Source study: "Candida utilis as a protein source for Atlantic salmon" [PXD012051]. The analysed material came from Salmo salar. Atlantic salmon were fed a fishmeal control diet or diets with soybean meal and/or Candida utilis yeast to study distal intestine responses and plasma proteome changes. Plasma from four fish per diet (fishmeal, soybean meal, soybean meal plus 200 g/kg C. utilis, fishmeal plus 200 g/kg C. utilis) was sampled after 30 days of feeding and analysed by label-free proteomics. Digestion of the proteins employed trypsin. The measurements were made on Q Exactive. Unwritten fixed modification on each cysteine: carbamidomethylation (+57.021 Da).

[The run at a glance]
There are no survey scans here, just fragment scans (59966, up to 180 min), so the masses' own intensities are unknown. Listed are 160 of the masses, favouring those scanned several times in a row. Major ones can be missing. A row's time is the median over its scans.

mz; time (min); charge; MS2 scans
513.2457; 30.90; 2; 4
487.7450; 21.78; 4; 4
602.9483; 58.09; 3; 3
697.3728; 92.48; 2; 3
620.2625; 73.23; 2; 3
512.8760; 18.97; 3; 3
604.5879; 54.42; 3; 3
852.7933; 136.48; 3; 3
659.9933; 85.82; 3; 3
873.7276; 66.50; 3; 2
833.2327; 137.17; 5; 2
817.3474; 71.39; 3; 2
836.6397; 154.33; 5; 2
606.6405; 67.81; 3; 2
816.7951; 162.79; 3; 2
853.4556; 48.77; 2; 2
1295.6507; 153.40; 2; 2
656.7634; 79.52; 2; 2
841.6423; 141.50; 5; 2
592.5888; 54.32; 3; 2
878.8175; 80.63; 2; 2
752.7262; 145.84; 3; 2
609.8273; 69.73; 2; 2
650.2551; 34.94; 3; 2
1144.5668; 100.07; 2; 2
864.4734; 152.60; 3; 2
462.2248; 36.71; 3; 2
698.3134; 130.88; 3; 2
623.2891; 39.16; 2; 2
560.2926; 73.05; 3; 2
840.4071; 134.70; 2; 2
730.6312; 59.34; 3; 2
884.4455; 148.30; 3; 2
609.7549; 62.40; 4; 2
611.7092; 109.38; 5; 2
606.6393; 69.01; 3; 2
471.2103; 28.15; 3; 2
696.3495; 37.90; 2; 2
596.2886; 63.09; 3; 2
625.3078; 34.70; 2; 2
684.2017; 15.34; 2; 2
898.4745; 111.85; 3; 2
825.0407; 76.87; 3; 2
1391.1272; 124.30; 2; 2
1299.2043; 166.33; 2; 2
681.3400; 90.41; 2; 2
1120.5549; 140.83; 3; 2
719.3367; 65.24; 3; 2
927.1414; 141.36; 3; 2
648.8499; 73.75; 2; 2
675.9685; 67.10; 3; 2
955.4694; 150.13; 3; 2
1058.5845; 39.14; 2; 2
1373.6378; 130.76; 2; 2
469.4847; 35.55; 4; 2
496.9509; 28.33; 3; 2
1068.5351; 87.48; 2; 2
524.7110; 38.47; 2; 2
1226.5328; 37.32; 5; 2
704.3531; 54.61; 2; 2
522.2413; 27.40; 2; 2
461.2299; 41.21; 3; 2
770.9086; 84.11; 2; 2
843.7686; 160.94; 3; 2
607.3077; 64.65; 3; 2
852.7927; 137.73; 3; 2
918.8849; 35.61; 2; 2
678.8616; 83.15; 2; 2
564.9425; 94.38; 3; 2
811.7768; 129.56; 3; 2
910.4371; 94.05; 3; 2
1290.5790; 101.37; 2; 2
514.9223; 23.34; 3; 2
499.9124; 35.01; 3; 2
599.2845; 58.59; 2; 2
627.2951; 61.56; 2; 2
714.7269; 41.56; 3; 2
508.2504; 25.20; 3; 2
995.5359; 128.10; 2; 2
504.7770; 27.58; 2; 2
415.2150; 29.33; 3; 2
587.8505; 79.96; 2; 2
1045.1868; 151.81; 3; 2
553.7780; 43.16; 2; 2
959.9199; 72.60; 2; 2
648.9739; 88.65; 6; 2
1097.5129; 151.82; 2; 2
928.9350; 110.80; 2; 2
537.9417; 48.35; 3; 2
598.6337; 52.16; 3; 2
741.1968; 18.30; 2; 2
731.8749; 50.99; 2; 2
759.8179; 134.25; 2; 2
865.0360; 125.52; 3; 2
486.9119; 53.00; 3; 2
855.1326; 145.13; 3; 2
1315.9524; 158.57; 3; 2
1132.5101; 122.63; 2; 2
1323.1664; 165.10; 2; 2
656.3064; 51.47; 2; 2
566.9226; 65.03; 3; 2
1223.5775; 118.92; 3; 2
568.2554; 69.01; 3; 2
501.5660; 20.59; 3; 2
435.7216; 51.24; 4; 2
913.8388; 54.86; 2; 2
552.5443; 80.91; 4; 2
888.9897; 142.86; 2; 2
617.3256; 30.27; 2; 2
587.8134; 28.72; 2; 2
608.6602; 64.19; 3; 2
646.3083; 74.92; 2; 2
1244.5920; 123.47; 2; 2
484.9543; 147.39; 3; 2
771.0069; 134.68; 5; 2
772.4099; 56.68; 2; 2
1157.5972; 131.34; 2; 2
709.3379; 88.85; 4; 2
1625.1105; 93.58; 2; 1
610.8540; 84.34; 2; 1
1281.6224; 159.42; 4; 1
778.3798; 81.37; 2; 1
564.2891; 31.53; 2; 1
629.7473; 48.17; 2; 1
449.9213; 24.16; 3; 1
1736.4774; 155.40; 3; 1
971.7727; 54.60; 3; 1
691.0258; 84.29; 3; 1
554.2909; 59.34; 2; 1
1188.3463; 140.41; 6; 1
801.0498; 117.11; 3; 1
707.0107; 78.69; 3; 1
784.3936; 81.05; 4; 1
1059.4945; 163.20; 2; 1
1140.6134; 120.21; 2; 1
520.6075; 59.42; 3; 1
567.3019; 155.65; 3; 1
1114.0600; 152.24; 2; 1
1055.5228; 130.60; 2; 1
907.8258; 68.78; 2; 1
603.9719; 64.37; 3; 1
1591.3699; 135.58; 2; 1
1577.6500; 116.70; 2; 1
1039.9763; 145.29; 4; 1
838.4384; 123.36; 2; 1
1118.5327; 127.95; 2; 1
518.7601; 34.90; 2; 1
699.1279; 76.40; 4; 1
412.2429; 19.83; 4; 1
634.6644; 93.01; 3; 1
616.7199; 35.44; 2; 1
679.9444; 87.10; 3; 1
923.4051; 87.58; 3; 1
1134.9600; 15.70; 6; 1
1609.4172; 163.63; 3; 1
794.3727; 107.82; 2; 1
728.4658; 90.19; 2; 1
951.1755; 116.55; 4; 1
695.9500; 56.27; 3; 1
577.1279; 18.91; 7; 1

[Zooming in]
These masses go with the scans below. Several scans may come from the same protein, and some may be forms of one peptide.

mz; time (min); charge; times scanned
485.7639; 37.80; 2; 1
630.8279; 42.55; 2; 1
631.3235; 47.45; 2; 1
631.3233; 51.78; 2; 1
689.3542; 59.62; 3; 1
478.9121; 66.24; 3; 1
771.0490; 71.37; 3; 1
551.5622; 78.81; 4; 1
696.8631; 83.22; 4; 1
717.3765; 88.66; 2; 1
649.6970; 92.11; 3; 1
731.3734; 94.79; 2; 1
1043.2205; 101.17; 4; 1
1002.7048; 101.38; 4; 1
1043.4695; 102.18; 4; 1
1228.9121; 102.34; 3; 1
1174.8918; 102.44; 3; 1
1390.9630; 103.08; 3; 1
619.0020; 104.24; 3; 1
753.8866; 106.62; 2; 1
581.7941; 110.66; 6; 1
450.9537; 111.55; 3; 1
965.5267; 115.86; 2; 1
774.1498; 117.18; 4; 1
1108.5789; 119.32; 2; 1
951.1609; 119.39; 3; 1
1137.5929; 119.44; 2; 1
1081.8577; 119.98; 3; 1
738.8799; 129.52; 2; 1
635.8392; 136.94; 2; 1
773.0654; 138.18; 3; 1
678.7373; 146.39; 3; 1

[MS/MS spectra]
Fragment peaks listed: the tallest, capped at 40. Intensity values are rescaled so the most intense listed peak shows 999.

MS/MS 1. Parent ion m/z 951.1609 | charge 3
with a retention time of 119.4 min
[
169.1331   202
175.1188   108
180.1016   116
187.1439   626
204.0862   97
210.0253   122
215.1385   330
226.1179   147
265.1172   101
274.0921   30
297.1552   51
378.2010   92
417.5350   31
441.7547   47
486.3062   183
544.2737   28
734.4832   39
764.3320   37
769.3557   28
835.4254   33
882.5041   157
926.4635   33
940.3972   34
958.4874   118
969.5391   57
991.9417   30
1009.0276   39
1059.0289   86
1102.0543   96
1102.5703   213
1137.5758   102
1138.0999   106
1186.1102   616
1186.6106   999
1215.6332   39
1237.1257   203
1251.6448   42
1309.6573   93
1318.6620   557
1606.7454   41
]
Candidates: {"TIYTPASTVYYRVFSMSPGLEPLTR with an M+2 precursor": "high, 90%"}
Protein: Complement C3 (LOC106595495, A0A1S3QRL5)
Peak labels:
175.1188 → y(1)
486.3062 → y(4)
882.5041 → y(8)
441.7547 → y(8)++
969.5391 → y(9)
958.4874 → y(16)++
1102.0543 → y(19)++
1137.5758 → y(20)++
1186.1102 → y(21)++
215.1385 → b(2)
378.2010 → b(3)
835.4254 → b(8)
1309.6573 → y(23)-NH3++
187.1439 → a(2)
265.1172 → int YT
1186.6106 → y(21)++ isotope

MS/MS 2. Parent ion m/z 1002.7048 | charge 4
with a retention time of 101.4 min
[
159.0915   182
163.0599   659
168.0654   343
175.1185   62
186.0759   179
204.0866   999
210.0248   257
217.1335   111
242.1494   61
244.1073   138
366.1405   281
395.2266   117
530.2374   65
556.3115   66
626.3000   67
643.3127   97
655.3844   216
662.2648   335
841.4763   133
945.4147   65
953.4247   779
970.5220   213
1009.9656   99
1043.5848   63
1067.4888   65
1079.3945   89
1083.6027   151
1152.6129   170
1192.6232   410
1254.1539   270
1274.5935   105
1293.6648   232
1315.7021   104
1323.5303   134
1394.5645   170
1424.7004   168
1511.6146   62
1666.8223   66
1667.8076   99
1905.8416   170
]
Candidates: {"NKEIAVSVEIMTPEN(+1702.58)ITIFR with an M+1 precursor": "high, 90%"}
Protein: Complement C3 (LOC106595495, A0A1S3QRL5)
Peak labels:
175.1185 → y(1)
556.3115 → b(5)
655.3844 → b(6)
841.4763 → b(8)
970.5220 → b(9)
1083.6027 → b(10)
1315.7021 → b(12)
168.0654 → oxonium HexNAc-2H2O
186.0759 → oxonium HexNAc-H2O
204.0866 → oxonium HexNAc
366.1405 → oxonium HexHexNAc
1152.6129 → Y0++
1254.1539 → Y1++

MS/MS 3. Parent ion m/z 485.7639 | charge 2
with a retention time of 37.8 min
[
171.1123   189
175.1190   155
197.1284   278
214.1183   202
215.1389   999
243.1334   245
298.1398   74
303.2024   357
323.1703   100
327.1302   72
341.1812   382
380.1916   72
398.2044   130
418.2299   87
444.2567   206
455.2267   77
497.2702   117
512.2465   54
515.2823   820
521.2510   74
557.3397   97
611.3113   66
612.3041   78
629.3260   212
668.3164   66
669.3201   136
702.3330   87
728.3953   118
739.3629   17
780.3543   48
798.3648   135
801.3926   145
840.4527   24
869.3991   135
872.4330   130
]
Candidates: {"EIVNPDKGV": "very high, 99%"}
Protein: Complement C3 (LOC106595495, A0A1S3QRL5)
Peak labels:
303.2024 → y(3)
418.2299 → y(4)
515.2823 → y(5)
629.3260 → y(6)
728.3953 → y(7)
243.1334 → b(2)
497.2702 → y(5)-H2O
611.3113 → y(6)-H2O
612.3041 → y(6)-NH3
215.1389 → a(2)
214.1183 → int VN
327.1302 → int NPD
341.1812 → int PDK
398.2044 → int PDKG
455.2267 → int NPDK

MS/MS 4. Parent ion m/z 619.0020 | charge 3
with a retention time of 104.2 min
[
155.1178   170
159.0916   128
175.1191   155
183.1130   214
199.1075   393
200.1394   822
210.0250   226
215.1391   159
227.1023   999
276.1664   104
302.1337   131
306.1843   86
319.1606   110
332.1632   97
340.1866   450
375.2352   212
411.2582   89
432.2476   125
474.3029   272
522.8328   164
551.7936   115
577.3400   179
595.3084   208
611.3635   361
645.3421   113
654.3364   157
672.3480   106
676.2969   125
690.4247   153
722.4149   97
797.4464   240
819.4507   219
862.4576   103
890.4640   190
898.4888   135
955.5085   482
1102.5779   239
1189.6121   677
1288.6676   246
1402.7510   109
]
Candidates: {"NLPEIVSFGTWHVVTR": "very high, 99%"}
Protein: Complement C3 (LOC106595495, A0A1S3QRL5)
Peak labels:
175.1191 → y(1)
276.1664 → y(2)
375.2352 → y(3)
474.3029 → y(4)
611.3635 → y(5)
306.1843 → y(5)++
797.4464 → y(6)
898.4888 → y(7)
955.5085 → y(8)
1102.5779 → y(9)
551.7936 → y(9)++
1189.6121 → y(10)
595.3084 → y(10)++
1288.6676 → y(11)
862.4576 → y(15)-NH3++
200.1394 → a(2)
199.1075 → int PE-CO
227.1023 → int PE
340.1866 → int LPE
159.0916 → immonium W

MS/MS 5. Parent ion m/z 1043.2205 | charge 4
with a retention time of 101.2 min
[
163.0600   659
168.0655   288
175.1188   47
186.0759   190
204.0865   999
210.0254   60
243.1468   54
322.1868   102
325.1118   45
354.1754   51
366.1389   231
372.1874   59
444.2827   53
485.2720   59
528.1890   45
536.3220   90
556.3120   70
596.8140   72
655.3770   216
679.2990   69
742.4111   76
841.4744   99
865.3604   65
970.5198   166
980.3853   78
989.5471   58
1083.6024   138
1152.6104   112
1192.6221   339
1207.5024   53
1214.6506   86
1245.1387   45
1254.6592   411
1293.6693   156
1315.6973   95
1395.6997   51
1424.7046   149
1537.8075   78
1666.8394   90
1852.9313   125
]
Candidates: no peptide assigned

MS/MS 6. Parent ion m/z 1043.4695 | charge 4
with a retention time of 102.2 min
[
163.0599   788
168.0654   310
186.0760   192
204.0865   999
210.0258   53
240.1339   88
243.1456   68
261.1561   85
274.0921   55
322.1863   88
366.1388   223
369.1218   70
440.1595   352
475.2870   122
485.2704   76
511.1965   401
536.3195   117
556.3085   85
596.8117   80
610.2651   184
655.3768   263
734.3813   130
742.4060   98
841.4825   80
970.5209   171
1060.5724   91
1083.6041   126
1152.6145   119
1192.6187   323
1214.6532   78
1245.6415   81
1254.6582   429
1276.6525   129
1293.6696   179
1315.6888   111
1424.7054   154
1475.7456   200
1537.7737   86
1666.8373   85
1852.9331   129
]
Candidates: not identified

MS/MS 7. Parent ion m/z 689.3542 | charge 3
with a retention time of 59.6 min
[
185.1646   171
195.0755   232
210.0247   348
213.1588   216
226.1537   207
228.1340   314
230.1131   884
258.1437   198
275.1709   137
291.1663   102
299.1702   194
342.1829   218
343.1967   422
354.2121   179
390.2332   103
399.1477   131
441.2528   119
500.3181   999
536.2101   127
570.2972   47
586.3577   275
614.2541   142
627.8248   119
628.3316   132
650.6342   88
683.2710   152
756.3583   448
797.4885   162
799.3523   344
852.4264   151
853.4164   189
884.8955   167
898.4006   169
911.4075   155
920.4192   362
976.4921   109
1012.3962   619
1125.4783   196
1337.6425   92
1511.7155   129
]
Candidates: {"TQLVIPEGDHFVDDPKQK": "high, 90%"}
Protein: Complement C3 (LOC106595495, A0A1S3QRL5)
Peak labels:
275.1709 → y(2)
500.3181 → y(4)
1511.7155 → y(13)
756.3583 → y(13)++
230.1131 → b(2)
343.1967 → b(3)
258.1437 → y(2)-NH3
299.1702 → y(5)-H2O++
354.2121 → int PKQ
399.1477 → int PEGD
536.2101 → int PEGDH

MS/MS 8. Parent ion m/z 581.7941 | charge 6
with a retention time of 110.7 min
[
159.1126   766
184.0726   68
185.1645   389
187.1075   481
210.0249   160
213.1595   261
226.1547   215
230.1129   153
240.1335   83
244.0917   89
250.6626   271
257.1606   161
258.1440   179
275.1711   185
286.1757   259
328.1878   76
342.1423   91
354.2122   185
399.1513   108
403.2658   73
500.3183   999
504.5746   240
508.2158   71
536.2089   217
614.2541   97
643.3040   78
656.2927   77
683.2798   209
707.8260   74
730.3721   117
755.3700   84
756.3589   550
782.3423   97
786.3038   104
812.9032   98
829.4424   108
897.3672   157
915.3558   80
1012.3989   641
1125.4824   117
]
Candidates: {"SVVLDQANNFQAMTQLVIPEGDHFVDDPKQK with an M+2 precursor": "moderate, 80%"}
Protein: Complement C3 (LOC106595495, A0A1S3QRL5), if the peptide is right
Peak labels:
275.1711 → y(2)
403.2658 → y(3)
500.3183 → y(4)
250.6626 → y(4)++
730.3721 → y(6)
829.4424 → y(7)
707.8260 → y(12)++
756.3589 → y(13)++
504.5746 → y(13)+++
812.9032 → y(14)++
187.1075 → b(2)
286.1757 → b(3)
257.1606 → y(2)-H2O
258.1440 → y(2)-NH3
159.1126 → a(2)
185.1645 → int VL-CO
213.1595 → int VL
226.1547 → int PK
230.1129 → int TQ
244.0917 → int DQ
328.1878 → int VLD
354.2122 → int PKQ
399.1513 → int PEGD
536.2089 → int PEGDH
683.2798 → int PEGDHF

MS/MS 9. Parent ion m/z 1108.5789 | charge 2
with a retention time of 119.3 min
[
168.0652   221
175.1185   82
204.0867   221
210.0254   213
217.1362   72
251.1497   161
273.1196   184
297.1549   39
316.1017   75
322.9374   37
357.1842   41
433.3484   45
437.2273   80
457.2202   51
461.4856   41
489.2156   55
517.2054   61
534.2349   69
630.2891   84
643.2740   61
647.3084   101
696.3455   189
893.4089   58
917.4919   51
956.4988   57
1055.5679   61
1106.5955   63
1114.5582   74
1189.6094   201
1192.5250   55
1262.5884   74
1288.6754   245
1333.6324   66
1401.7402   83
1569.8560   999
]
Candidates: {"SGQFNLPAIVSFGTWHVVTR": "high, 90%"}
Protein: a variant or close relative of Complement C3 (LOC106595495, A0A1S3QRL5)
Peak labels:
175.1185 → y(1)
1189.6094 → y(10)
1288.6754 → y(11)
1401.7402 → y(12)
1569.8560 → y(14)
273.1196 → b(3)
534.2349 → b(5)
647.3084 → b(6)
517.2054 → b(5)-NH3
630.2891 → b(6)-NH3

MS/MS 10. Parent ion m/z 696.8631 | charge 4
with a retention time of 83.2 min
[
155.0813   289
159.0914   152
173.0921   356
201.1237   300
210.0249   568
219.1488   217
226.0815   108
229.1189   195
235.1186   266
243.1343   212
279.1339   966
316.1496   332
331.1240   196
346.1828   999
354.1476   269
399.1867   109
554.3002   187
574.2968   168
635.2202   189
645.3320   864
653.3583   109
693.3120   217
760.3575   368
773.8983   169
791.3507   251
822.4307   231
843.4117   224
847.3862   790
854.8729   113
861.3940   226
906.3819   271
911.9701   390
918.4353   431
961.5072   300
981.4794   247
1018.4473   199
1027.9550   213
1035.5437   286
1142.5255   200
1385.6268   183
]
Candidates: {"VGSNENIFVESQDHAGGPLNVKIMVK with an M+2 precursor": "low, 40%"}
Protein: Complement C3 (LOC106595495, A0A1S3QRL5), if the peptide is right
Peak labels:
911.9701 → y(17)++
961.5072 → y(18)++
861.3940 → b(8)
843.4117 → b(8)-H2O

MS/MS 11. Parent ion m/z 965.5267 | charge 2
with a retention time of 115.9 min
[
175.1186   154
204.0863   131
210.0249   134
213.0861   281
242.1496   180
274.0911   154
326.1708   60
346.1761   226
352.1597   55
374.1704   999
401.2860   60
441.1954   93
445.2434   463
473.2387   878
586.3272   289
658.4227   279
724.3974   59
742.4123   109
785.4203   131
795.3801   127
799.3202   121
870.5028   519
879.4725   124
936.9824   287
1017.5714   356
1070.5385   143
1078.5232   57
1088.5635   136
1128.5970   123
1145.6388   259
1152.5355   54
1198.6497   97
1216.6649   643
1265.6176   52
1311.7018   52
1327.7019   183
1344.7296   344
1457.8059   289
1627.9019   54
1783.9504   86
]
Candidates: {"(-17.03)-QYVVLQAQFPDRLLEK": "very high, 99%"}
Protein: Complement C3 (LOC106595495, A0A1S3QRL5)
Peak labels:
658.4227 → y(5)
870.5028 → y(7)
1017.5714 → y(8)
1145.6388 → y(9)
1216.6649 → y(10)
1344.7296 → y(11)
1457.8059 → y(12)
374.1704 → b(3)
473.2387 → b(4)
586.3272 → b(5)
785.4203 → b(7)
1783.9504 → b(15)
1128.5970 → y(9)-NH3
1198.6497 → y(10)-H2O
1327.7019 → y(11)-NH3
346.1761 → a(3)
445.2434 → a(4)
213.0861 → int PD
242.1496 → int LQ
724.3974 → int PDRLLE

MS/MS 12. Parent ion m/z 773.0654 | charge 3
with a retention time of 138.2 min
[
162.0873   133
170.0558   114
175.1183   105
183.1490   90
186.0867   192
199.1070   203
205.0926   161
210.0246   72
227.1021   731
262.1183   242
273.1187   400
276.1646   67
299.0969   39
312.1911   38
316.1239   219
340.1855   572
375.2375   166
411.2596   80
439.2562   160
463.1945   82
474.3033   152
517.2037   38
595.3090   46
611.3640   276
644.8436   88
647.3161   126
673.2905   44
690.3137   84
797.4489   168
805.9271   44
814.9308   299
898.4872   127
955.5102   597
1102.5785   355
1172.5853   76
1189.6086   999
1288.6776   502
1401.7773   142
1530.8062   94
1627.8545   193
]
Compared with scan 4, this peptide measures about 462.19 Da heavier. The peaks in common include scan 4's y(5), y(6), y(7), y(8), y(9), y(10), y(10)++ and y(11).
Candidates: {"(+43.01)-SGQFNLPEIVSFGTWHVVTR": "high, 85%"}
Protein: Complement C3 (LOC106595495, A0A1S3QRL5)
Peak labels:
175.1183 → y(1)
276.1646 → y(2)
375.2375 → y(3)
474.3033 → y(4)
611.3640 → y(5)
797.4489 → y(6)
898.4872 → y(7)
955.5102 → y(8)
1102.5785 → y(9)
1189.6086 → y(10)
595.3090 → y(10)++
1288.6776 → y(11)
644.8436 → y(11)++
1401.7773 → y(12)
1530.8062 → y(13)
1627.8545 → y(14)
316.1239 → b(3)
463.1945 → b(4)
690.3137 → b(6)
1172.5853 → y(10)-NH3
805.9271 → y(14)-NH3++
170.0558 → b(2)-H2O
299.0969 → b(3)-NH3
673.2905 → b(6)-NH3
186.0867 → int GQ
199.1070 → int PE-CO
227.1021 → int PE
262.1183 → int FN
340.1855 → int LPE
439.2562 → int PEIV

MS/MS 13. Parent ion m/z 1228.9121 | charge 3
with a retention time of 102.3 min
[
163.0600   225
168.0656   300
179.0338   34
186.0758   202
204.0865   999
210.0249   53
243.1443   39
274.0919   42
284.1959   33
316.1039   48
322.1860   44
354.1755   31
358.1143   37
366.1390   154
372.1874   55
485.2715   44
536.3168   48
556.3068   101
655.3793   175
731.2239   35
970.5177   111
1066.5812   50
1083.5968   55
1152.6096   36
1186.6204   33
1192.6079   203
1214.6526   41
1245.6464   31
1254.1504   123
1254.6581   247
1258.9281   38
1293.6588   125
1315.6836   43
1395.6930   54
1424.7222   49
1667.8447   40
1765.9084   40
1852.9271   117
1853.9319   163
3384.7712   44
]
Candidates: {"NKEIAVSVEIMTPEN(+1378.48)ITIFR with an M+2 precursor": "high, 90%"}
Protein: Complement C3 (LOC106595495, A0A1S3QRL5)
Peak labels:
322.1860 → y(2)
536.3168 → y(4)
243.1443 → b(2)
372.1874 → b(3)
485.2715 → b(4)
556.3068 → b(5)
655.3793 → b(6)
970.5177 → b(9)
1083.5968 → b(10)
1214.6526 → b(11)
1315.6836 → b(12)
354.1755 → b(3)-H2O
1066.5812 → b(10)-NH3
1395.6930 → b(13)-NH3
1852.9271 → b(17)-NH3
168.0656 → oxonium HexNAc-2H2O
186.0758 → oxonium HexNAc-H2O
204.0865 → oxonium HexNAc
366.1390 → oxonium HexHexNAc
1152.6096 → Y0++
1254.1504 → Y1++
284.1959 → int IAV
1254.6581 → Y1++ isotope
1853.9319 → b(17)-NH3 isotope

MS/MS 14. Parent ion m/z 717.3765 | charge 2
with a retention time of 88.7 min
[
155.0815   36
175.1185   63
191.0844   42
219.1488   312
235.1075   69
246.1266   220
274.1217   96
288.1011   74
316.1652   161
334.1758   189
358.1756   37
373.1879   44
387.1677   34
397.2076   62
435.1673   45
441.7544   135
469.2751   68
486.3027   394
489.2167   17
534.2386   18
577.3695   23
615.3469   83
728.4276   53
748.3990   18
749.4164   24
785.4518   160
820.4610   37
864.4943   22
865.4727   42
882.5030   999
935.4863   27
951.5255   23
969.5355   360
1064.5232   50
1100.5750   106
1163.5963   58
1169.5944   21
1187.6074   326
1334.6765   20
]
Candidates: {"VFSMSPGLEPLTR": "very high, 99%"}
Protein: Complement C3 (LOC106595495, A0A1S3QRL5)
Peak labels:
175.1185 → y(1)
486.3027 → y(4)
615.3469 → y(5)
728.4276 → y(6)
785.4518 → y(7)
882.5030 → y(8)
441.7544 → y(8)++
969.5355 → y(9)
1100.5750 → y(10)
1187.6074 → y(11)
1334.6765 → y(12)
334.1758 → b(3)
469.2751 → y(4)-NH3
864.4943 → y(8)-H2O
865.4727 → y(8)-NH3
951.5255 → y(9)-H2O
1169.5944 → y(11)-H2O
316.1652 → b(3)-H2O
534.2386 → b(5)-H2O
219.1488 → a(2)
155.0815 → int PG
235.1075 → int FS
397.2076 → int PGLE

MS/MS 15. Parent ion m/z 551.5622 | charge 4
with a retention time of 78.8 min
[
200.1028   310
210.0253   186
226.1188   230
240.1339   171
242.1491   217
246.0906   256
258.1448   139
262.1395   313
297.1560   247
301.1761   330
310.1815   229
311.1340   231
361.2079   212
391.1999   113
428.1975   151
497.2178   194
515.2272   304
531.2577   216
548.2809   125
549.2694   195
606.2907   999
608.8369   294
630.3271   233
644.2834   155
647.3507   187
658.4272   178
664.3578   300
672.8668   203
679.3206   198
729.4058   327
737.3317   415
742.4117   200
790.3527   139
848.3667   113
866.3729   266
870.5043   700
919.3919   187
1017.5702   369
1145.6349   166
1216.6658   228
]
Against scan 11, this peptide measures about 273.18 Da heavier. Recurring here: that scan's y(5), y(7), y(8), y(9) and y(10). Shifted by that mass: scan 11's b(3) to 647.3507 (b(5) here).
Candidates: {"QKQYVVLQAQFPDRLLEK": "very high, 99%"}
Protein: Complement C3 (LOC106595495, A0A1S3QRL5)
Peak labels:
658.4272 → y(5)
870.5043 → y(7)
1017.5702 → y(8)
1145.6349 → y(9)
1216.6658 → y(10)
608.8369 → y(10)++
672.8668 → y(11)++
729.4058 → y(12)++
548.2809 → b(4)
647.3507 → b(5)
258.1448 → y(2)-H2O
664.3578 → y(11)-NH3++
240.1339 → b(2)-NH3
531.2577 → b(4)-NH3
630.3271 → b(5)-NH3
391.1999 → int QYV

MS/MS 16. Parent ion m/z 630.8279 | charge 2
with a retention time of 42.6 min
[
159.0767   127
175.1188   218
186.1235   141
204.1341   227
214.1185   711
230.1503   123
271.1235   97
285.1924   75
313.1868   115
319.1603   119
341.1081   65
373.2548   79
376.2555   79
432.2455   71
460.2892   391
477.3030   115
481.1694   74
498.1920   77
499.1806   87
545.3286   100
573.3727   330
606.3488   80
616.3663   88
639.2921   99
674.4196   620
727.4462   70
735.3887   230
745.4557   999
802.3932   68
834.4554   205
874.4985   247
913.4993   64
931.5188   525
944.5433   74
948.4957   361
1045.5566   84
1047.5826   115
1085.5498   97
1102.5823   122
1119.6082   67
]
Candidates: {"ASGNGEATLSVVR": "very high, 99%"}
Protein: a variant or close relative of Complement C3 (LOC106595495, A0A1S3QRL5)
Peak labels:
175.1188 → y(1)
373.2548 → y(3)
460.2892 → y(4)
573.3727 → y(5)
674.4196 → y(6)
745.4557 → y(7)
874.4985 → y(8)
931.5188 → y(9)
1045.5566 → y(10)
1102.5823 → y(11)
159.0767 → b(2)
727.4462 → y(7)-H2O
913.4993 → y(9)-H2O
1085.5498 → y(11)-NH3
498.1920 → b(6)-H2O
499.1806 → b(6)-NH3

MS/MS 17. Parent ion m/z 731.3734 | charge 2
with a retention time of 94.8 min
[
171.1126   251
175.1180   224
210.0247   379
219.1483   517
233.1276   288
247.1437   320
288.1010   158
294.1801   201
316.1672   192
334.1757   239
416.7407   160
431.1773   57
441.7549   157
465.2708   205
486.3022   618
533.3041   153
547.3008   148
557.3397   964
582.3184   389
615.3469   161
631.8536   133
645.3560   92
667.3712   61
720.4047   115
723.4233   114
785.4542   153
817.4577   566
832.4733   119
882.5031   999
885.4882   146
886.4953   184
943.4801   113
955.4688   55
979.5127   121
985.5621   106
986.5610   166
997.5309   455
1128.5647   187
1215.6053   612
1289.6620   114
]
Compared with scan 14, this peptide measures about 27.99 Da heavier. The peaks in common include that scan's b(3), y(1), y(4), y(5), y(7), y(8) and y(8)++. Shifted by that mass: scan 14's y(9) to 997.5309, y(10) to 1128.5647, y(11) to 1215.6053.
Candidates: {"VFSMS(+27.99)PGLEPLTR": "high, 90%"}
Protein: Complement C3 (LOC106595495, A0A1S3QRL5)
Peak labels:
175.1180 → y(1)
486.3022 → y(4)
615.3469 → y(5)
785.4542 → y(7)
882.5031 → y(8)
441.7549 → y(8)++
997.5309 → y(9)
1128.5647 → y(10)
1215.6053 → y(11)
247.1437 → b(2)
334.1757 → b(3)
979.5127 → y(9)-H2O
316.1672 → b(3)-H2O
219.1483 → a(2)
171.1126 → int GL

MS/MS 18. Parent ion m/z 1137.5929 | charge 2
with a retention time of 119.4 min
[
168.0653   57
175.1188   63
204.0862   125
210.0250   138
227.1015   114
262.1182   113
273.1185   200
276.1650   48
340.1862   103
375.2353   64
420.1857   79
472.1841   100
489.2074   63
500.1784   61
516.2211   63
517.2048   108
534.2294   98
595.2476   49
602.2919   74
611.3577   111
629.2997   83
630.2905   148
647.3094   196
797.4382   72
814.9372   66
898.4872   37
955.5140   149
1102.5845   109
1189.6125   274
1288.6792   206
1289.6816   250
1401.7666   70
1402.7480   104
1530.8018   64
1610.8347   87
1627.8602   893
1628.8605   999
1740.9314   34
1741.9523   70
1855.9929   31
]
Compared with scan 12, the neutral mass is about 43.00 Da lighter. The peaks in common include scan 12's y(7), y(8), y(9), y(10), y(11), y(12), y(13) and y(14). Moved by the same mass: that scan's b(3) to 273.1185, b(4) to 420.1857, b(6) to 647.3094.
Candidates: {"SGQFNLPEIVSFGTWHVVTR": "very high, 99%"}
Protein: Complement C3 (LOC106595495, A0A1S3QRL5)
Peak labels:
175.1188 → y(1)
276.1650 → y(2)
375.2353 → y(3)
611.3577 → y(5)
797.4382 → y(6)
898.4872 → y(7)
955.5140 → y(8)
1102.5845 → y(9)
1189.6125 → y(10)
1288.6792 → y(11)
1401.7666 → y(12)
1530.8018 → y(13)
1627.8602 → y(14)
1740.9314 → y(15)
273.1185 → b(3)
420.1857 → b(4)
534.2294 → b(5)
647.3094 → b(6)
1610.8347 → y(14)-NH3
516.2211 → b(5)-H2O
517.2048 → b(5)-NH3
629.2997 → b(6)-H2O
630.2905 → b(6)-NH3
227.1015 → int PE
262.1182 → int FN
340.1862 → int LPE
1289.6816 → y(11) isotope
1628.8605 → y(14) isotope

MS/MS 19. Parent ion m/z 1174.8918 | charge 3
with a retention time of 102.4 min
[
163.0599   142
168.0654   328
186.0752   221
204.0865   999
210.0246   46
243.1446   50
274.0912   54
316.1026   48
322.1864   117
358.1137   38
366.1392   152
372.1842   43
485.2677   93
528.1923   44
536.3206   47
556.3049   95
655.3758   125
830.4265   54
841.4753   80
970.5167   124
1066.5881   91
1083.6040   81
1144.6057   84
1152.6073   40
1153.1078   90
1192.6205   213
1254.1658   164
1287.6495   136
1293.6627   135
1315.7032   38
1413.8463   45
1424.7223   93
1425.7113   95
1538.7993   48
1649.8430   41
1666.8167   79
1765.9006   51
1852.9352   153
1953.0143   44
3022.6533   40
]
Candidates: {"NKEIAVSVEIMTPEN(+1216.42)ITIFR with an M+2 precursor": "high, 90%"}
Protein: Complement C3 (LOC106595495, A0A1S3QRL5)
Peak labels:
322.1864 → y(2)
536.3206 → y(4)
1649.8430 → y(14)
243.1446 → b(2)
372.1842 → b(3)
485.2677 → b(4)
556.3049 → b(5)
655.3758 → b(6)
841.4753 → b(8)
970.5167 → b(9)
1083.6040 → b(10)
1315.7032 → b(12)
1066.5881 → b(10)-NH3
1852.9352 → b(17)-NH3
168.0654 → oxonium HexNAc-2H2O
186.0752 → oxonium HexNAc-H2O
204.0865 → oxonium HexNAc
366.1392 → oxonium HexHexNAc
528.1923 → oxonium Hex2HexNAc
1152.6073 → Y0++
1254.1658 → Y1++
1153.1078 → Y0++ isotope

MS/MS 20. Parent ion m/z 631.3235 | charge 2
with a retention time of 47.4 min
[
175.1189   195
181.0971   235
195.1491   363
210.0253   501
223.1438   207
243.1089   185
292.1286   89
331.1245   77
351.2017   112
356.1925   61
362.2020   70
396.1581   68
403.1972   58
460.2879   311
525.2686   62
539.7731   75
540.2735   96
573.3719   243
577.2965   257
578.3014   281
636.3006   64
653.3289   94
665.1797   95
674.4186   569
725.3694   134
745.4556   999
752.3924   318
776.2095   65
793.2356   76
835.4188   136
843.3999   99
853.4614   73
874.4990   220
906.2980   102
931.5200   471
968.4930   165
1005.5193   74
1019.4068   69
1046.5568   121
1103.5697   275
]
Relative to scan 16, this peptide measures about 0.99 Da heavier. The peaks in common include that scan's y(1), y(4), y(5), y(6), y(7), y(8) and y(9). Shifted by that mass: scan 16's y(10) to 1046.5568, y(11) to 1103.5697.
Candidates: {"ASGN(+0.98)GEATLSVVR": "very high, 99%"}
Protein: a variant or close relative of Complement C3 (LOC106595495, A0A1S3QRL5)
Peak labels:
175.1189 → y(1)
460.2879 → y(4)
573.3719 → y(5)
674.4186 → y(6)
745.4556 → y(7)
874.4990 → y(8)
931.5200 → y(9)
1046.5568 → y(10)
1103.5697 → y(11)
331.1245 → b(4)

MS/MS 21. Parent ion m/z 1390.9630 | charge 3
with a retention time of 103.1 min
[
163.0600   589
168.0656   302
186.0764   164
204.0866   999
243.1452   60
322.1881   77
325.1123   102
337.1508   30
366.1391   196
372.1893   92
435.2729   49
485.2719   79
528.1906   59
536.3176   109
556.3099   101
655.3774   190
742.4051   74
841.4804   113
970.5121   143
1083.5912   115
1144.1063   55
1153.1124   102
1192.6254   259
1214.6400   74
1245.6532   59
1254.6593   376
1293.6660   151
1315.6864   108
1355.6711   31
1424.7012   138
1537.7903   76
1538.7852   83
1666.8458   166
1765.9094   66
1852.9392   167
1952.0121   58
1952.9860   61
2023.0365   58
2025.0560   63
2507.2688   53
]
Candidates: {"NKEIAVSVEIMTPEN(+1864.63)ITIFR with an M+2 precursor": "high, 90%"}
Protein: Complement C3 (LOC106595495, A0A1S3QRL5)
Peak labels:
322.1881 → y(2)
435.2729 → y(3)
536.3176 → y(4)
243.1452 → b(2)
372.1893 → b(3)
485.2719 → b(4)
556.3099 → b(5)
655.3774 → b(6)
742.4051 → b(7)
841.4804 → b(8)
970.5121 → b(9)
1083.5912 → b(10)
1214.6400 → b(11)
1315.6864 → b(12)
1852.9392 → b(17)-NH3
168.0656 → oxonium HexNAc-2H2O
186.0764 → oxonium HexNAc-H2O
204.0866 → oxonium HexNAc
366.1391 → oxonium HexHexNAc
528.1906 → oxonium Hex2HexNAc
1355.6711 → Y2++
2507.2688 → Y1

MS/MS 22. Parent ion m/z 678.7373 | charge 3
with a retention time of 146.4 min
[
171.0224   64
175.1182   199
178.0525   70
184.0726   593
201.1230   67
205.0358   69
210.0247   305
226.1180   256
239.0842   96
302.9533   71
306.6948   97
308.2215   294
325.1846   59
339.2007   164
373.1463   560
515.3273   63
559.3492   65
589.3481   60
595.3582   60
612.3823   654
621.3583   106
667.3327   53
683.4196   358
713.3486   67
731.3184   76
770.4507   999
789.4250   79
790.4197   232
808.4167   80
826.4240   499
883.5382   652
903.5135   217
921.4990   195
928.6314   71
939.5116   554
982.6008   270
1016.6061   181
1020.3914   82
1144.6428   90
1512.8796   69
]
Candidates: {"LPTLSDGAALLVLSAPNLLR": "high, 90%"}
Protein: Complement C3 (LOC106595495, A0A1S3QRL5)
Peak labels:
175.1182 → y(1)
515.3273 → y(4)
612.3823 → y(5)
306.6948 → y(5)++
683.4196 → y(6)
770.4507 → y(7)
883.5382 → y(8)
982.6008 → y(9)
826.4240 → b(9)
939.5116 → b(10)
595.3582 → y(5)-NH3
808.4167 → b(9)-H2O
921.4990 → b(10)-H2O
201.1230 → int LS
325.1846 → int PNL

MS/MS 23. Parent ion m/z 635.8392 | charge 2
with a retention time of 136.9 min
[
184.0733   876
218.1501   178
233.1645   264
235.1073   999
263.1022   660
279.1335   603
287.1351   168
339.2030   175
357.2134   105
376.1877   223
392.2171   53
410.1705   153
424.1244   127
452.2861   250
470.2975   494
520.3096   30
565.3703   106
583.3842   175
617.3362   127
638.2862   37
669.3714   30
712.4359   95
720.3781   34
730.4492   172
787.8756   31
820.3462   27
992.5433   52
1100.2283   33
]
Candidates: {"DFFIDLKLPY": "very high, 99%"}
Protein: a variant or close relative of Complement C3 (LOC106595495, A0A1S3QRL5)
Peak labels:
279.1335 → y(2)
392.2171 → y(3)
520.3096 → y(4)
263.1022 → b(2)
410.1705 → b(3)
638.2862 → b(5)
992.5433 → b(8)
235.1073 → a(2)
357.2134 → int DLK
376.1877 → int FID
470.2975 → int IDLK

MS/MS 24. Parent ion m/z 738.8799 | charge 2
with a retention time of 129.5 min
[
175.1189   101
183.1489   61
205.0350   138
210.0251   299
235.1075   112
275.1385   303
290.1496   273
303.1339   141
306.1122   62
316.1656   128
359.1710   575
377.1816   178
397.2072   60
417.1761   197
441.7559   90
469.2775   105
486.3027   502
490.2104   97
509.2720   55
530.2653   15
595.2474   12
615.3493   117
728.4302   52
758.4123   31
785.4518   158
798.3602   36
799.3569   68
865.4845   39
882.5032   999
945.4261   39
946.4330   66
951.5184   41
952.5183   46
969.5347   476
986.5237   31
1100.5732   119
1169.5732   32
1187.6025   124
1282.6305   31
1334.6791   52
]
Against scan 14, the neutral mass is about 43.01 Da heavier. Shared peaks include scan 14's y(6), y(7), y(8), y(8)++, y(9), y(10), y(11) and y(12). Shifted by that mass: that scan's b(3) to 377.1816.
Candidates: {"(+43.01)-VFSMSPGLEPLTR": "high, 90%"}
Protein: Complement C3 (LOC106595495, A0A1S3QRL5)
Peak labels:
175.1189 → y(1)
486.3027 → y(4)
615.3493 → y(5)
728.4302 → y(6)
785.4518 → y(7)
882.5032 → y(8)
441.7559 → y(8)++
969.5347 → y(9)
1100.5732 → y(10)
1187.6025 → y(11)
1334.6791 → y(12)
290.1496 → b(2)
377.1816 → b(3)
469.2775 → y(4)-NH3
865.4845 → y(8)-NH3
951.5184 → y(9)-H2O
359.1710 → b(3)-H2O
490.2104 → b(4)-H2O
235.1075 → int FS
306.1122 → int SMS
397.2072 → int PGLE
952.5183 → y(9)-H2O isotope

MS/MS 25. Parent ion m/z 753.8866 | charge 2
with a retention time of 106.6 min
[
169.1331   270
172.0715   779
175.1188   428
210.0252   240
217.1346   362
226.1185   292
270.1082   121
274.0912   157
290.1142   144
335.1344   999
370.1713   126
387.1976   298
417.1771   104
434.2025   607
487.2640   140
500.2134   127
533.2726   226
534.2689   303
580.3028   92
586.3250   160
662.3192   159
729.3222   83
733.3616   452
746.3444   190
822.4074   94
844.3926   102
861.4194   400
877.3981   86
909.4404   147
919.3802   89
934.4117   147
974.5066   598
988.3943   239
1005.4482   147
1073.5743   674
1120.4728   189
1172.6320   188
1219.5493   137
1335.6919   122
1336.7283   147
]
Candidates: {"(+43.01)-QYVVLQAQFPDR": "high, 90%"}
Protein: Complement C3 (LOC106595495, A0A1S3QRL5)
Peak labels:
175.1188 → y(1)
387.1976 → y(3)
534.2689 → y(4)
662.3192 → y(5)
733.3616 → y(6)
861.4194 → y(7)
974.5066 → y(8)
1073.5743 → y(9)
1172.6320 → y(10)
1335.6919 → y(11)
172.0715 → b(1)
335.1344 → b(2)
434.2025 → b(3)
533.2726 → b(4)
370.1713 → y(3)-NH3
844.3926 → y(7)-NH3
417.1771 → b(3)-NH3

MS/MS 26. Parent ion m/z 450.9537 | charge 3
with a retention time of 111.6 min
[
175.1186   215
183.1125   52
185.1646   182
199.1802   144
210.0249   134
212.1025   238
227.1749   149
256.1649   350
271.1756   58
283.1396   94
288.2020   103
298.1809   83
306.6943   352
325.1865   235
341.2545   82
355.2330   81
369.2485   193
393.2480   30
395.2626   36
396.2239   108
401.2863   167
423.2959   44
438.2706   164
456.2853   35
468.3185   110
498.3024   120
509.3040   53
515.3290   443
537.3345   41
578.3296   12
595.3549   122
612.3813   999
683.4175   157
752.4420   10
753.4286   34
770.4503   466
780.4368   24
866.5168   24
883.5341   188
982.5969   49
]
Compared with scan 22, this peptide measures about 683.35 Da lighter. Recurring here: scan 22's y(1), y(4), y(5), y(5)++, y(6), y(7), y(8) and y(9). Shifted by that mass: that scan's b(10) to 256.1649 (b(3) here).
Candidates: {"AALLVLSAPNLLR": "very high, 99%"}
Protein: Complement C3 (LOC106595495, A0A1S3QRL5)
Peak labels:
175.1186 → y(1)
288.2020 → y(2)
401.2863 → y(3)
515.3290 → y(4)
612.3813 → y(5)
306.6943 → y(5)++
683.4175 → y(6)
770.4503 → y(7)
883.5341 → y(8)
982.5969 → y(9)
256.1649 → b(3)
369.2485 → b(4)
468.3185 → b(5)
271.1756 → y(2)-NH3
498.3024 → y(4)-NH3
595.3549 → y(5)-NH3
298.1809 → y(5)-NH3++
752.4420 → y(7)-H2O
753.4286 → y(7)-NH3
341.2545 → a(4)
199.1802 → int LL-CO
212.1025 → int PN
227.1749 → int LL
283.1396 → int APN
325.1865 → int PNL
396.2239 → int APNL
438.2706 → int PNLL

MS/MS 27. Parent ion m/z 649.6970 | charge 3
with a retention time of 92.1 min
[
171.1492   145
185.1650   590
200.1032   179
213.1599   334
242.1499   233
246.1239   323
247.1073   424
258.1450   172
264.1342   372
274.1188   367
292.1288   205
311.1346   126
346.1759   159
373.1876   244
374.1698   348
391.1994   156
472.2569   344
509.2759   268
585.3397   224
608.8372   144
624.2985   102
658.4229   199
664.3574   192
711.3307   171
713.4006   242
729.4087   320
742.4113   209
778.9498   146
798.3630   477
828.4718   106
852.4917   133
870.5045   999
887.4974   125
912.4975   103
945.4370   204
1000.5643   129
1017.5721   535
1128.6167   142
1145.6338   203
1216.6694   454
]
Against scan 11, the neutral mass is about 17.03 Da heavier. Shared peaks include scan 11's y(5), y(7), y(8), y(9) and y(10). Shifted by that mass: scan 11's b(3) to 391.1994.
Candidates: {"QYVVLQAQFPDRLLEK": "very high, 99%"}
Protein: Complement C3 (LOC106595495, A0A1S3QRL5)
Peak labels:
658.4229 → y(5)
870.5045 → y(7)
1017.5721 → y(8)
1145.6338 → y(9)
1216.6694 → y(10)
608.8372 → y(10)++
729.4087 → y(12)++
778.9498 → y(13)++
828.4718 → y(14)++
292.1288 → b(2)
391.1994 → b(3)
258.1450 → y(2)-H2O
852.4917 → y(7)-H2O
664.3574 → y(11)-NH3++
274.1188 → b(2)-H2O
373.1876 → b(3)-H2O
374.1698 → b(3)-NH3
472.2569 → b(4)-H2O
585.3397 → b(5)-H2O
713.4006 → b(6)-H2O
912.4975 → b(8)-H2O
264.1342 → a(2)
200.1032 → int QA
242.1499 → int LQ
Probably mixed in: LVAVKDFNLFSSDGYAAK [z=3] - b(2) 213.1599, y(6) 624.2985, y(7) 711.3307, y(8) 798.3630, b(8) 887.4974, y(9) 945.4370

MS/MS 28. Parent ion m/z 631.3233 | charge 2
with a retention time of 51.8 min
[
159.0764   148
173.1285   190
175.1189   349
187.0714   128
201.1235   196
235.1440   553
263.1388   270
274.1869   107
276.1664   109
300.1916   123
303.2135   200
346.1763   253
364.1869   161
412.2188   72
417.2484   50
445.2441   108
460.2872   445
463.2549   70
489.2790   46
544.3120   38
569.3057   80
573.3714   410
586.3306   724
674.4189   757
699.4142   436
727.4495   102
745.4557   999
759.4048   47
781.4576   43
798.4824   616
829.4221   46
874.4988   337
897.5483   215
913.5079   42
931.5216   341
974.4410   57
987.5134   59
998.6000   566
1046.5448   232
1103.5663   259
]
The same precursor as scan 20, but 4 min later. Recurring here: that scan's y(4), y(5), y(6), y(7), y(8), y(9), y(10) and y(11).
Candidates: {"ASGN(+0.98)GEATLSVVR": "very high, 99%"}
Protein: a variant or close relative of Complement C3 (LOC106595495, A0A1S3QRL5)
Peak labels:
175.1189 → y(1)
274.1869 → y(2)
460.2872 → y(4)
573.3714 → y(5)
674.4189 → y(6)
745.4557 → y(7)
874.4988 → y(8)
931.5216 → y(9)
1046.5448 → y(10)
1103.5663 → y(11)
159.0764 → b(2)
727.4495 → y(7)-H2O
913.5079 → y(9)-H2O
173.1285 → int LS-CO
187.0714 → int GE
201.1235 → int LS
300.1916 → int LSV

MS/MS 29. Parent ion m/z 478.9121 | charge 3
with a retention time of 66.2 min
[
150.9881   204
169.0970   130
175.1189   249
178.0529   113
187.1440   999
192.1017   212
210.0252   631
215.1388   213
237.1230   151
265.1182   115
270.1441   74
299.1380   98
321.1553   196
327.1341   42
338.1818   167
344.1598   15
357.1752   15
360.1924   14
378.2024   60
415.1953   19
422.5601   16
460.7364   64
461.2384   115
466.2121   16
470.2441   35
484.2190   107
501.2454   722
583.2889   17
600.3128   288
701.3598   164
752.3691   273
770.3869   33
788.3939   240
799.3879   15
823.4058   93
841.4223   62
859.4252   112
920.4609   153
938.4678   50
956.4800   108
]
Candidates: {"TIYTPASTVYYR": "very high, 99%"}
Protein: Complement C3 (LOC106595495, A0A1S3QRL5)
Peak labels:
175.1189 → y(1)
338.1818 → y(2)
501.2454 → y(3)
600.3128 → y(4)
701.3598 → y(5)
788.3939 → y(6)
859.4252 → y(7)
956.4800 → y(8)
215.1388 → b(2)
378.2024 → b(3)
321.1553 → y(2)-NH3
484.2190 → y(3)-NH3
583.2889 → y(4)-NH3
770.3869 → y(6)-H2O
841.4223 → y(7)-H2O
938.4678 → y(8)-H2O
360.1924 → b(3)-H2O
461.2384 → b(4)-H2O
187.1440 → a(2)
169.0970 → int PA
237.1230 → int YT-CO
265.1182 → int YT
270.1441 → int TPA
299.1380 → int YY-CO
327.1341 → int YY
357.1752 → int TPAS

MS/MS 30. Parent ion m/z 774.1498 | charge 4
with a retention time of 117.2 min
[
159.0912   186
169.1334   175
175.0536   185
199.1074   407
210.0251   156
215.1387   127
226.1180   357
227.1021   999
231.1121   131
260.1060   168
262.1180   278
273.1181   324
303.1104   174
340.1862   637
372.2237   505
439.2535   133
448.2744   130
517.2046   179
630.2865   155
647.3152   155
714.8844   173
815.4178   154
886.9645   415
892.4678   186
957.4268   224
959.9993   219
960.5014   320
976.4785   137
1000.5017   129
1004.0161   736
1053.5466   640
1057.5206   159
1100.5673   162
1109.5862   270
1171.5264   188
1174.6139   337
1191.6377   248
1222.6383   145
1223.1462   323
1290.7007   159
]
Candidates: {"SGQFNLPEIVSFGTWHVVTRFQSTPQK with an M+3 precursor": "low, 50%", "SGQFNLPEIVSFGTWHVVTRFQ(+0.98)STPQK with an M+2 precursor": "very low, 30%", "SGQFN(+0.98)LPEIVSFGTWHVVTRFQSTPQK with an M+2 precursor": "very low, 5%"}
Protein: Complement C3 (LOC106595495, A0A1S3QRL5)
Peak labels for the leading candidate:
372.2237 → y(3)
1191.6377 → y(10)
1290.7007 → y(11)
959.9993 → y(16)++
1109.5862 → y(19)++
1222.6383 → y(21)++
815.4178 → y(21)+++
273.1181 → b(3)
647.3152 → b(6)
1174.6139 → y(10)-NH3
1100.5673 → y(19)-H2O++
517.2046 → b(5)-NH3
630.2865 → b(6)-NH3
340.1862 → int LPE
439.2535 → int PEIV
159.0912 → immonium W
960.5014 → y(16)++ isotope
1223.1462 → y(21)++ isotope

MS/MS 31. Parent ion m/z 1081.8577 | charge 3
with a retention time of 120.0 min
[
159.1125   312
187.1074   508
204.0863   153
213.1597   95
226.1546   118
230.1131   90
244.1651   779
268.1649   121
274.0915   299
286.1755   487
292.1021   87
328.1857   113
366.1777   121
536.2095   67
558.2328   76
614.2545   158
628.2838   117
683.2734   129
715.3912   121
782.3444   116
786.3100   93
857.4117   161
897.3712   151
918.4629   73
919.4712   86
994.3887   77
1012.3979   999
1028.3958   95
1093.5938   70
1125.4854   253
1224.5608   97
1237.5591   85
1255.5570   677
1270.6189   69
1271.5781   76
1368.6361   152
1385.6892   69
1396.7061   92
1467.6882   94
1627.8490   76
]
Candidates: {"SVVLDQANNFQAM(+15.99)TQLVIPEGDHFVDDPK": "high, 90%"}
Protein: Complement C3 (LOC106595495, A0A1S3QRL5)
Peak labels:
244.1651 → y(2)
857.4117 → y(7)
1255.5570 → y(11)
628.2838 → y(11)++
1368.6361 → y(12)
187.1074 → b(2)
286.1755 → b(3)
1385.6892 → b(25)++
226.1546 → y(2)-H2O
1237.5591 → y(11)-H2O
268.1649 → b(3)-H2O
1270.6189 → b(12)-NH3
159.1125 → a(2)
213.1597 → int VL
230.1131 → int TQ
328.1857 → int VLD
536.2095 → int PEGDH
683.2734 → int PEGDHF

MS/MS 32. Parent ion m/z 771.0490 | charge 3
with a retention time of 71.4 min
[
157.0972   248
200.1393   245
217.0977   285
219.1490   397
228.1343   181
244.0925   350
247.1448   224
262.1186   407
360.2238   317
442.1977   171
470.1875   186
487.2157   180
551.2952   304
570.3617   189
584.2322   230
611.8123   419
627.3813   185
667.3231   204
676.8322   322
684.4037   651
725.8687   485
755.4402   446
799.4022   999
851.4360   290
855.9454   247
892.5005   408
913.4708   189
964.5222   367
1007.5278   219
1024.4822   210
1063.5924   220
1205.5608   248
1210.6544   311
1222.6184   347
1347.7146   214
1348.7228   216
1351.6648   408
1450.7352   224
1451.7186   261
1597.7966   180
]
Candidates: {"VGSNENIFVESQDHAGGPLNVK": "very high, 99%"}
Protein: Complement C3 (LOC106595495, A0A1S3QRL5)
Peak labels:
360.2238 → y(3)
570.3617 → y(5)
627.3813 → y(6)
684.4037 → y(7)
755.4402 → y(8)
892.5005 → y(9)
1007.5278 → y(10)
1222.6184 → y(12)
611.8123 → y(12)++
1351.6648 → y(13)
1450.7352 → y(14)
725.8687 → y(14)++
1597.7966 → y(15)
799.4022 → y(15)++
855.9454 → y(16)++
157.0972 → b(2)
487.2157 → b(5)
667.3231 → y(13)-H2O++
470.1875 → b(5)-NH3
584.2322 → b(6)-NH3
1024.4822 → b(20)-H2O++
200.1393 → int NI-CO
219.1490 → int FV-CO
228.1343 → int NI
244.0925 → int NE
247.1448 → int FV

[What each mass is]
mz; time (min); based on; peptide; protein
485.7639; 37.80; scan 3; EIVNPDKGV; Complement C3 (A0A1S3QRL5)
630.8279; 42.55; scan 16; ASGNGEATLSVVR; a variant or close relative of Complement C3 (A0A1S3QRL5)
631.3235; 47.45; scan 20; ASGN(+0.98)GEATLSVVR; a variant or close relative of Complement C3 (A0A1S3QRL5)
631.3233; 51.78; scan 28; ASGN(+0.98)GEATLSVVR; a variant or close relative of Complement C3 (A0A1S3QRL5)
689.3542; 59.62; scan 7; TQLVIPEGDHFVDDPKQK; Complement C3 (A0A1S3QRL5)
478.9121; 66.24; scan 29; TIYTPASTVYYR; Complement C3 (A0A1S3QRL5)
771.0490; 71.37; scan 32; VGSNENIFVESQDHAGGPLNVK; Complement C3 (A0A1S3QRL5)
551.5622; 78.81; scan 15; QKQYVVLQAQFPDRLLEK; Complement C3 (A0A1S3QRL5)
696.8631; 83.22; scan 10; VGSNENIFVESQDHAGGPLNVKIMVK with an M+2 precursor (only a guess); Complement C3 (A0A1S3QRL5), if the peptide is right
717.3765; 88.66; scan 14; VFSMSPGLEPLTR; Complement C3 (A0A1S3QRL5)
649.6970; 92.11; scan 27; QYVVLQAQFPDRLLEK; Complement C3 (A0A1S3QRL5)
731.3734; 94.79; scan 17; VFSMS(+27.99)PGLEPLTR; Complement C3 (A0A1S3QRL5)
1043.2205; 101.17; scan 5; unassigned; -
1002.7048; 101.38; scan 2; NKEIAVSVEIMTPEN(+1702.58)ITIFR with an M+1 precursor; Complement C3 (A0A1S3QRL5)
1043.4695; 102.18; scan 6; unassigned; -
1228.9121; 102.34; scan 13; NKEIAVSVEIMTPEN(+1378.48)ITIFR with an M+2 precursor; Complement C3 (A0A1S3QRL5)
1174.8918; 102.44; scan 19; NKEIAVSVEIMTPEN(+1216.42)ITIFR with an M+2 precursor; Complement C3 (A0A1S3QRL5)
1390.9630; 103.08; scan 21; NKEIAVSVEIMTPEN(+1864.63)ITIFR with an M+2 precursor; Complement C3 (A0A1S3QRL5)
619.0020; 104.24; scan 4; NLPEIVSFGTWHVVTR; Complement C3 (A0A1S3QRL5)
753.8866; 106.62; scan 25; (+43.01)-QYVVLQAQFPDR; Complement C3 (A0A1S3QRL5)
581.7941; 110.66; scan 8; SVVLDQANNFQAMTQLVIPEGDHFVDDPKQK with an M+2 precursor (uncertain); Complement C3 (A0A1S3QRL5), if the peptide is right
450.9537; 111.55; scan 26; AALLVLSAPNLLR; Complement C3 (A0A1S3QRL5)
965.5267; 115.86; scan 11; (-17.03)-QYVVLQAQFPDRLLEK; Complement C3 (A0A1S3QRL5)
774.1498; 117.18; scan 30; SGQFNLPEIVSFGTWHVVTRFQSTPQK with an M+3 precursor (uncertain); Complement C3 (A0A1S3QRL5)
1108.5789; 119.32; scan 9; SGQFNLPAIVSFGTWHVVTR; a variant or close relative of Complement C3 (A0A1S3QRL5)
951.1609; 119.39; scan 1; TIYTPASTVYYRVFSMSPGLEPLTR with an M+2 precursor; Complement C3 (A0A1S3QRL5)
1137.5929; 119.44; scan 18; SGQFNLPEIVSFGTWHVVTR; Complement C3 (A0A1S3QRL5)
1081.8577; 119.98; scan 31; SVVLDQANNFQAM(+15.99)TQLVIPEGDHFVDDPK; Complement C3 (A0A1S3QRL5)
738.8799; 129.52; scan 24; (+43.01)-VFSMSPGLEPLTR; Complement C3 (A0A1S3QRL5)
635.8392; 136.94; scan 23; DFFIDLKLPY; a variant or close relative of Complement C3 (A0A1S3QRL5)
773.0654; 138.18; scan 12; (+43.01)-SGQFNLPEIVSFGTWHVVTR; Complement C3 (A0A1S3QRL5)
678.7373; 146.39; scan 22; LPTLSDGAALLVLSAPNLLR; Complement C3 (A0A1S3QRL5)

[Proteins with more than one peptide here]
- Scans 1, 2, 3, 4, 7, 9, 11, 12, 13, 14, 15, 16, 17, 18, 19, 20, 21, 22, 23, 24, 25, 26, 27, 28, 29, 30, 31 and 32: 19 peptides of Complement C3 (LOC106595495, A0A1S3QRL5) or of its close relatives. Scans 8 and 10 may belong here too.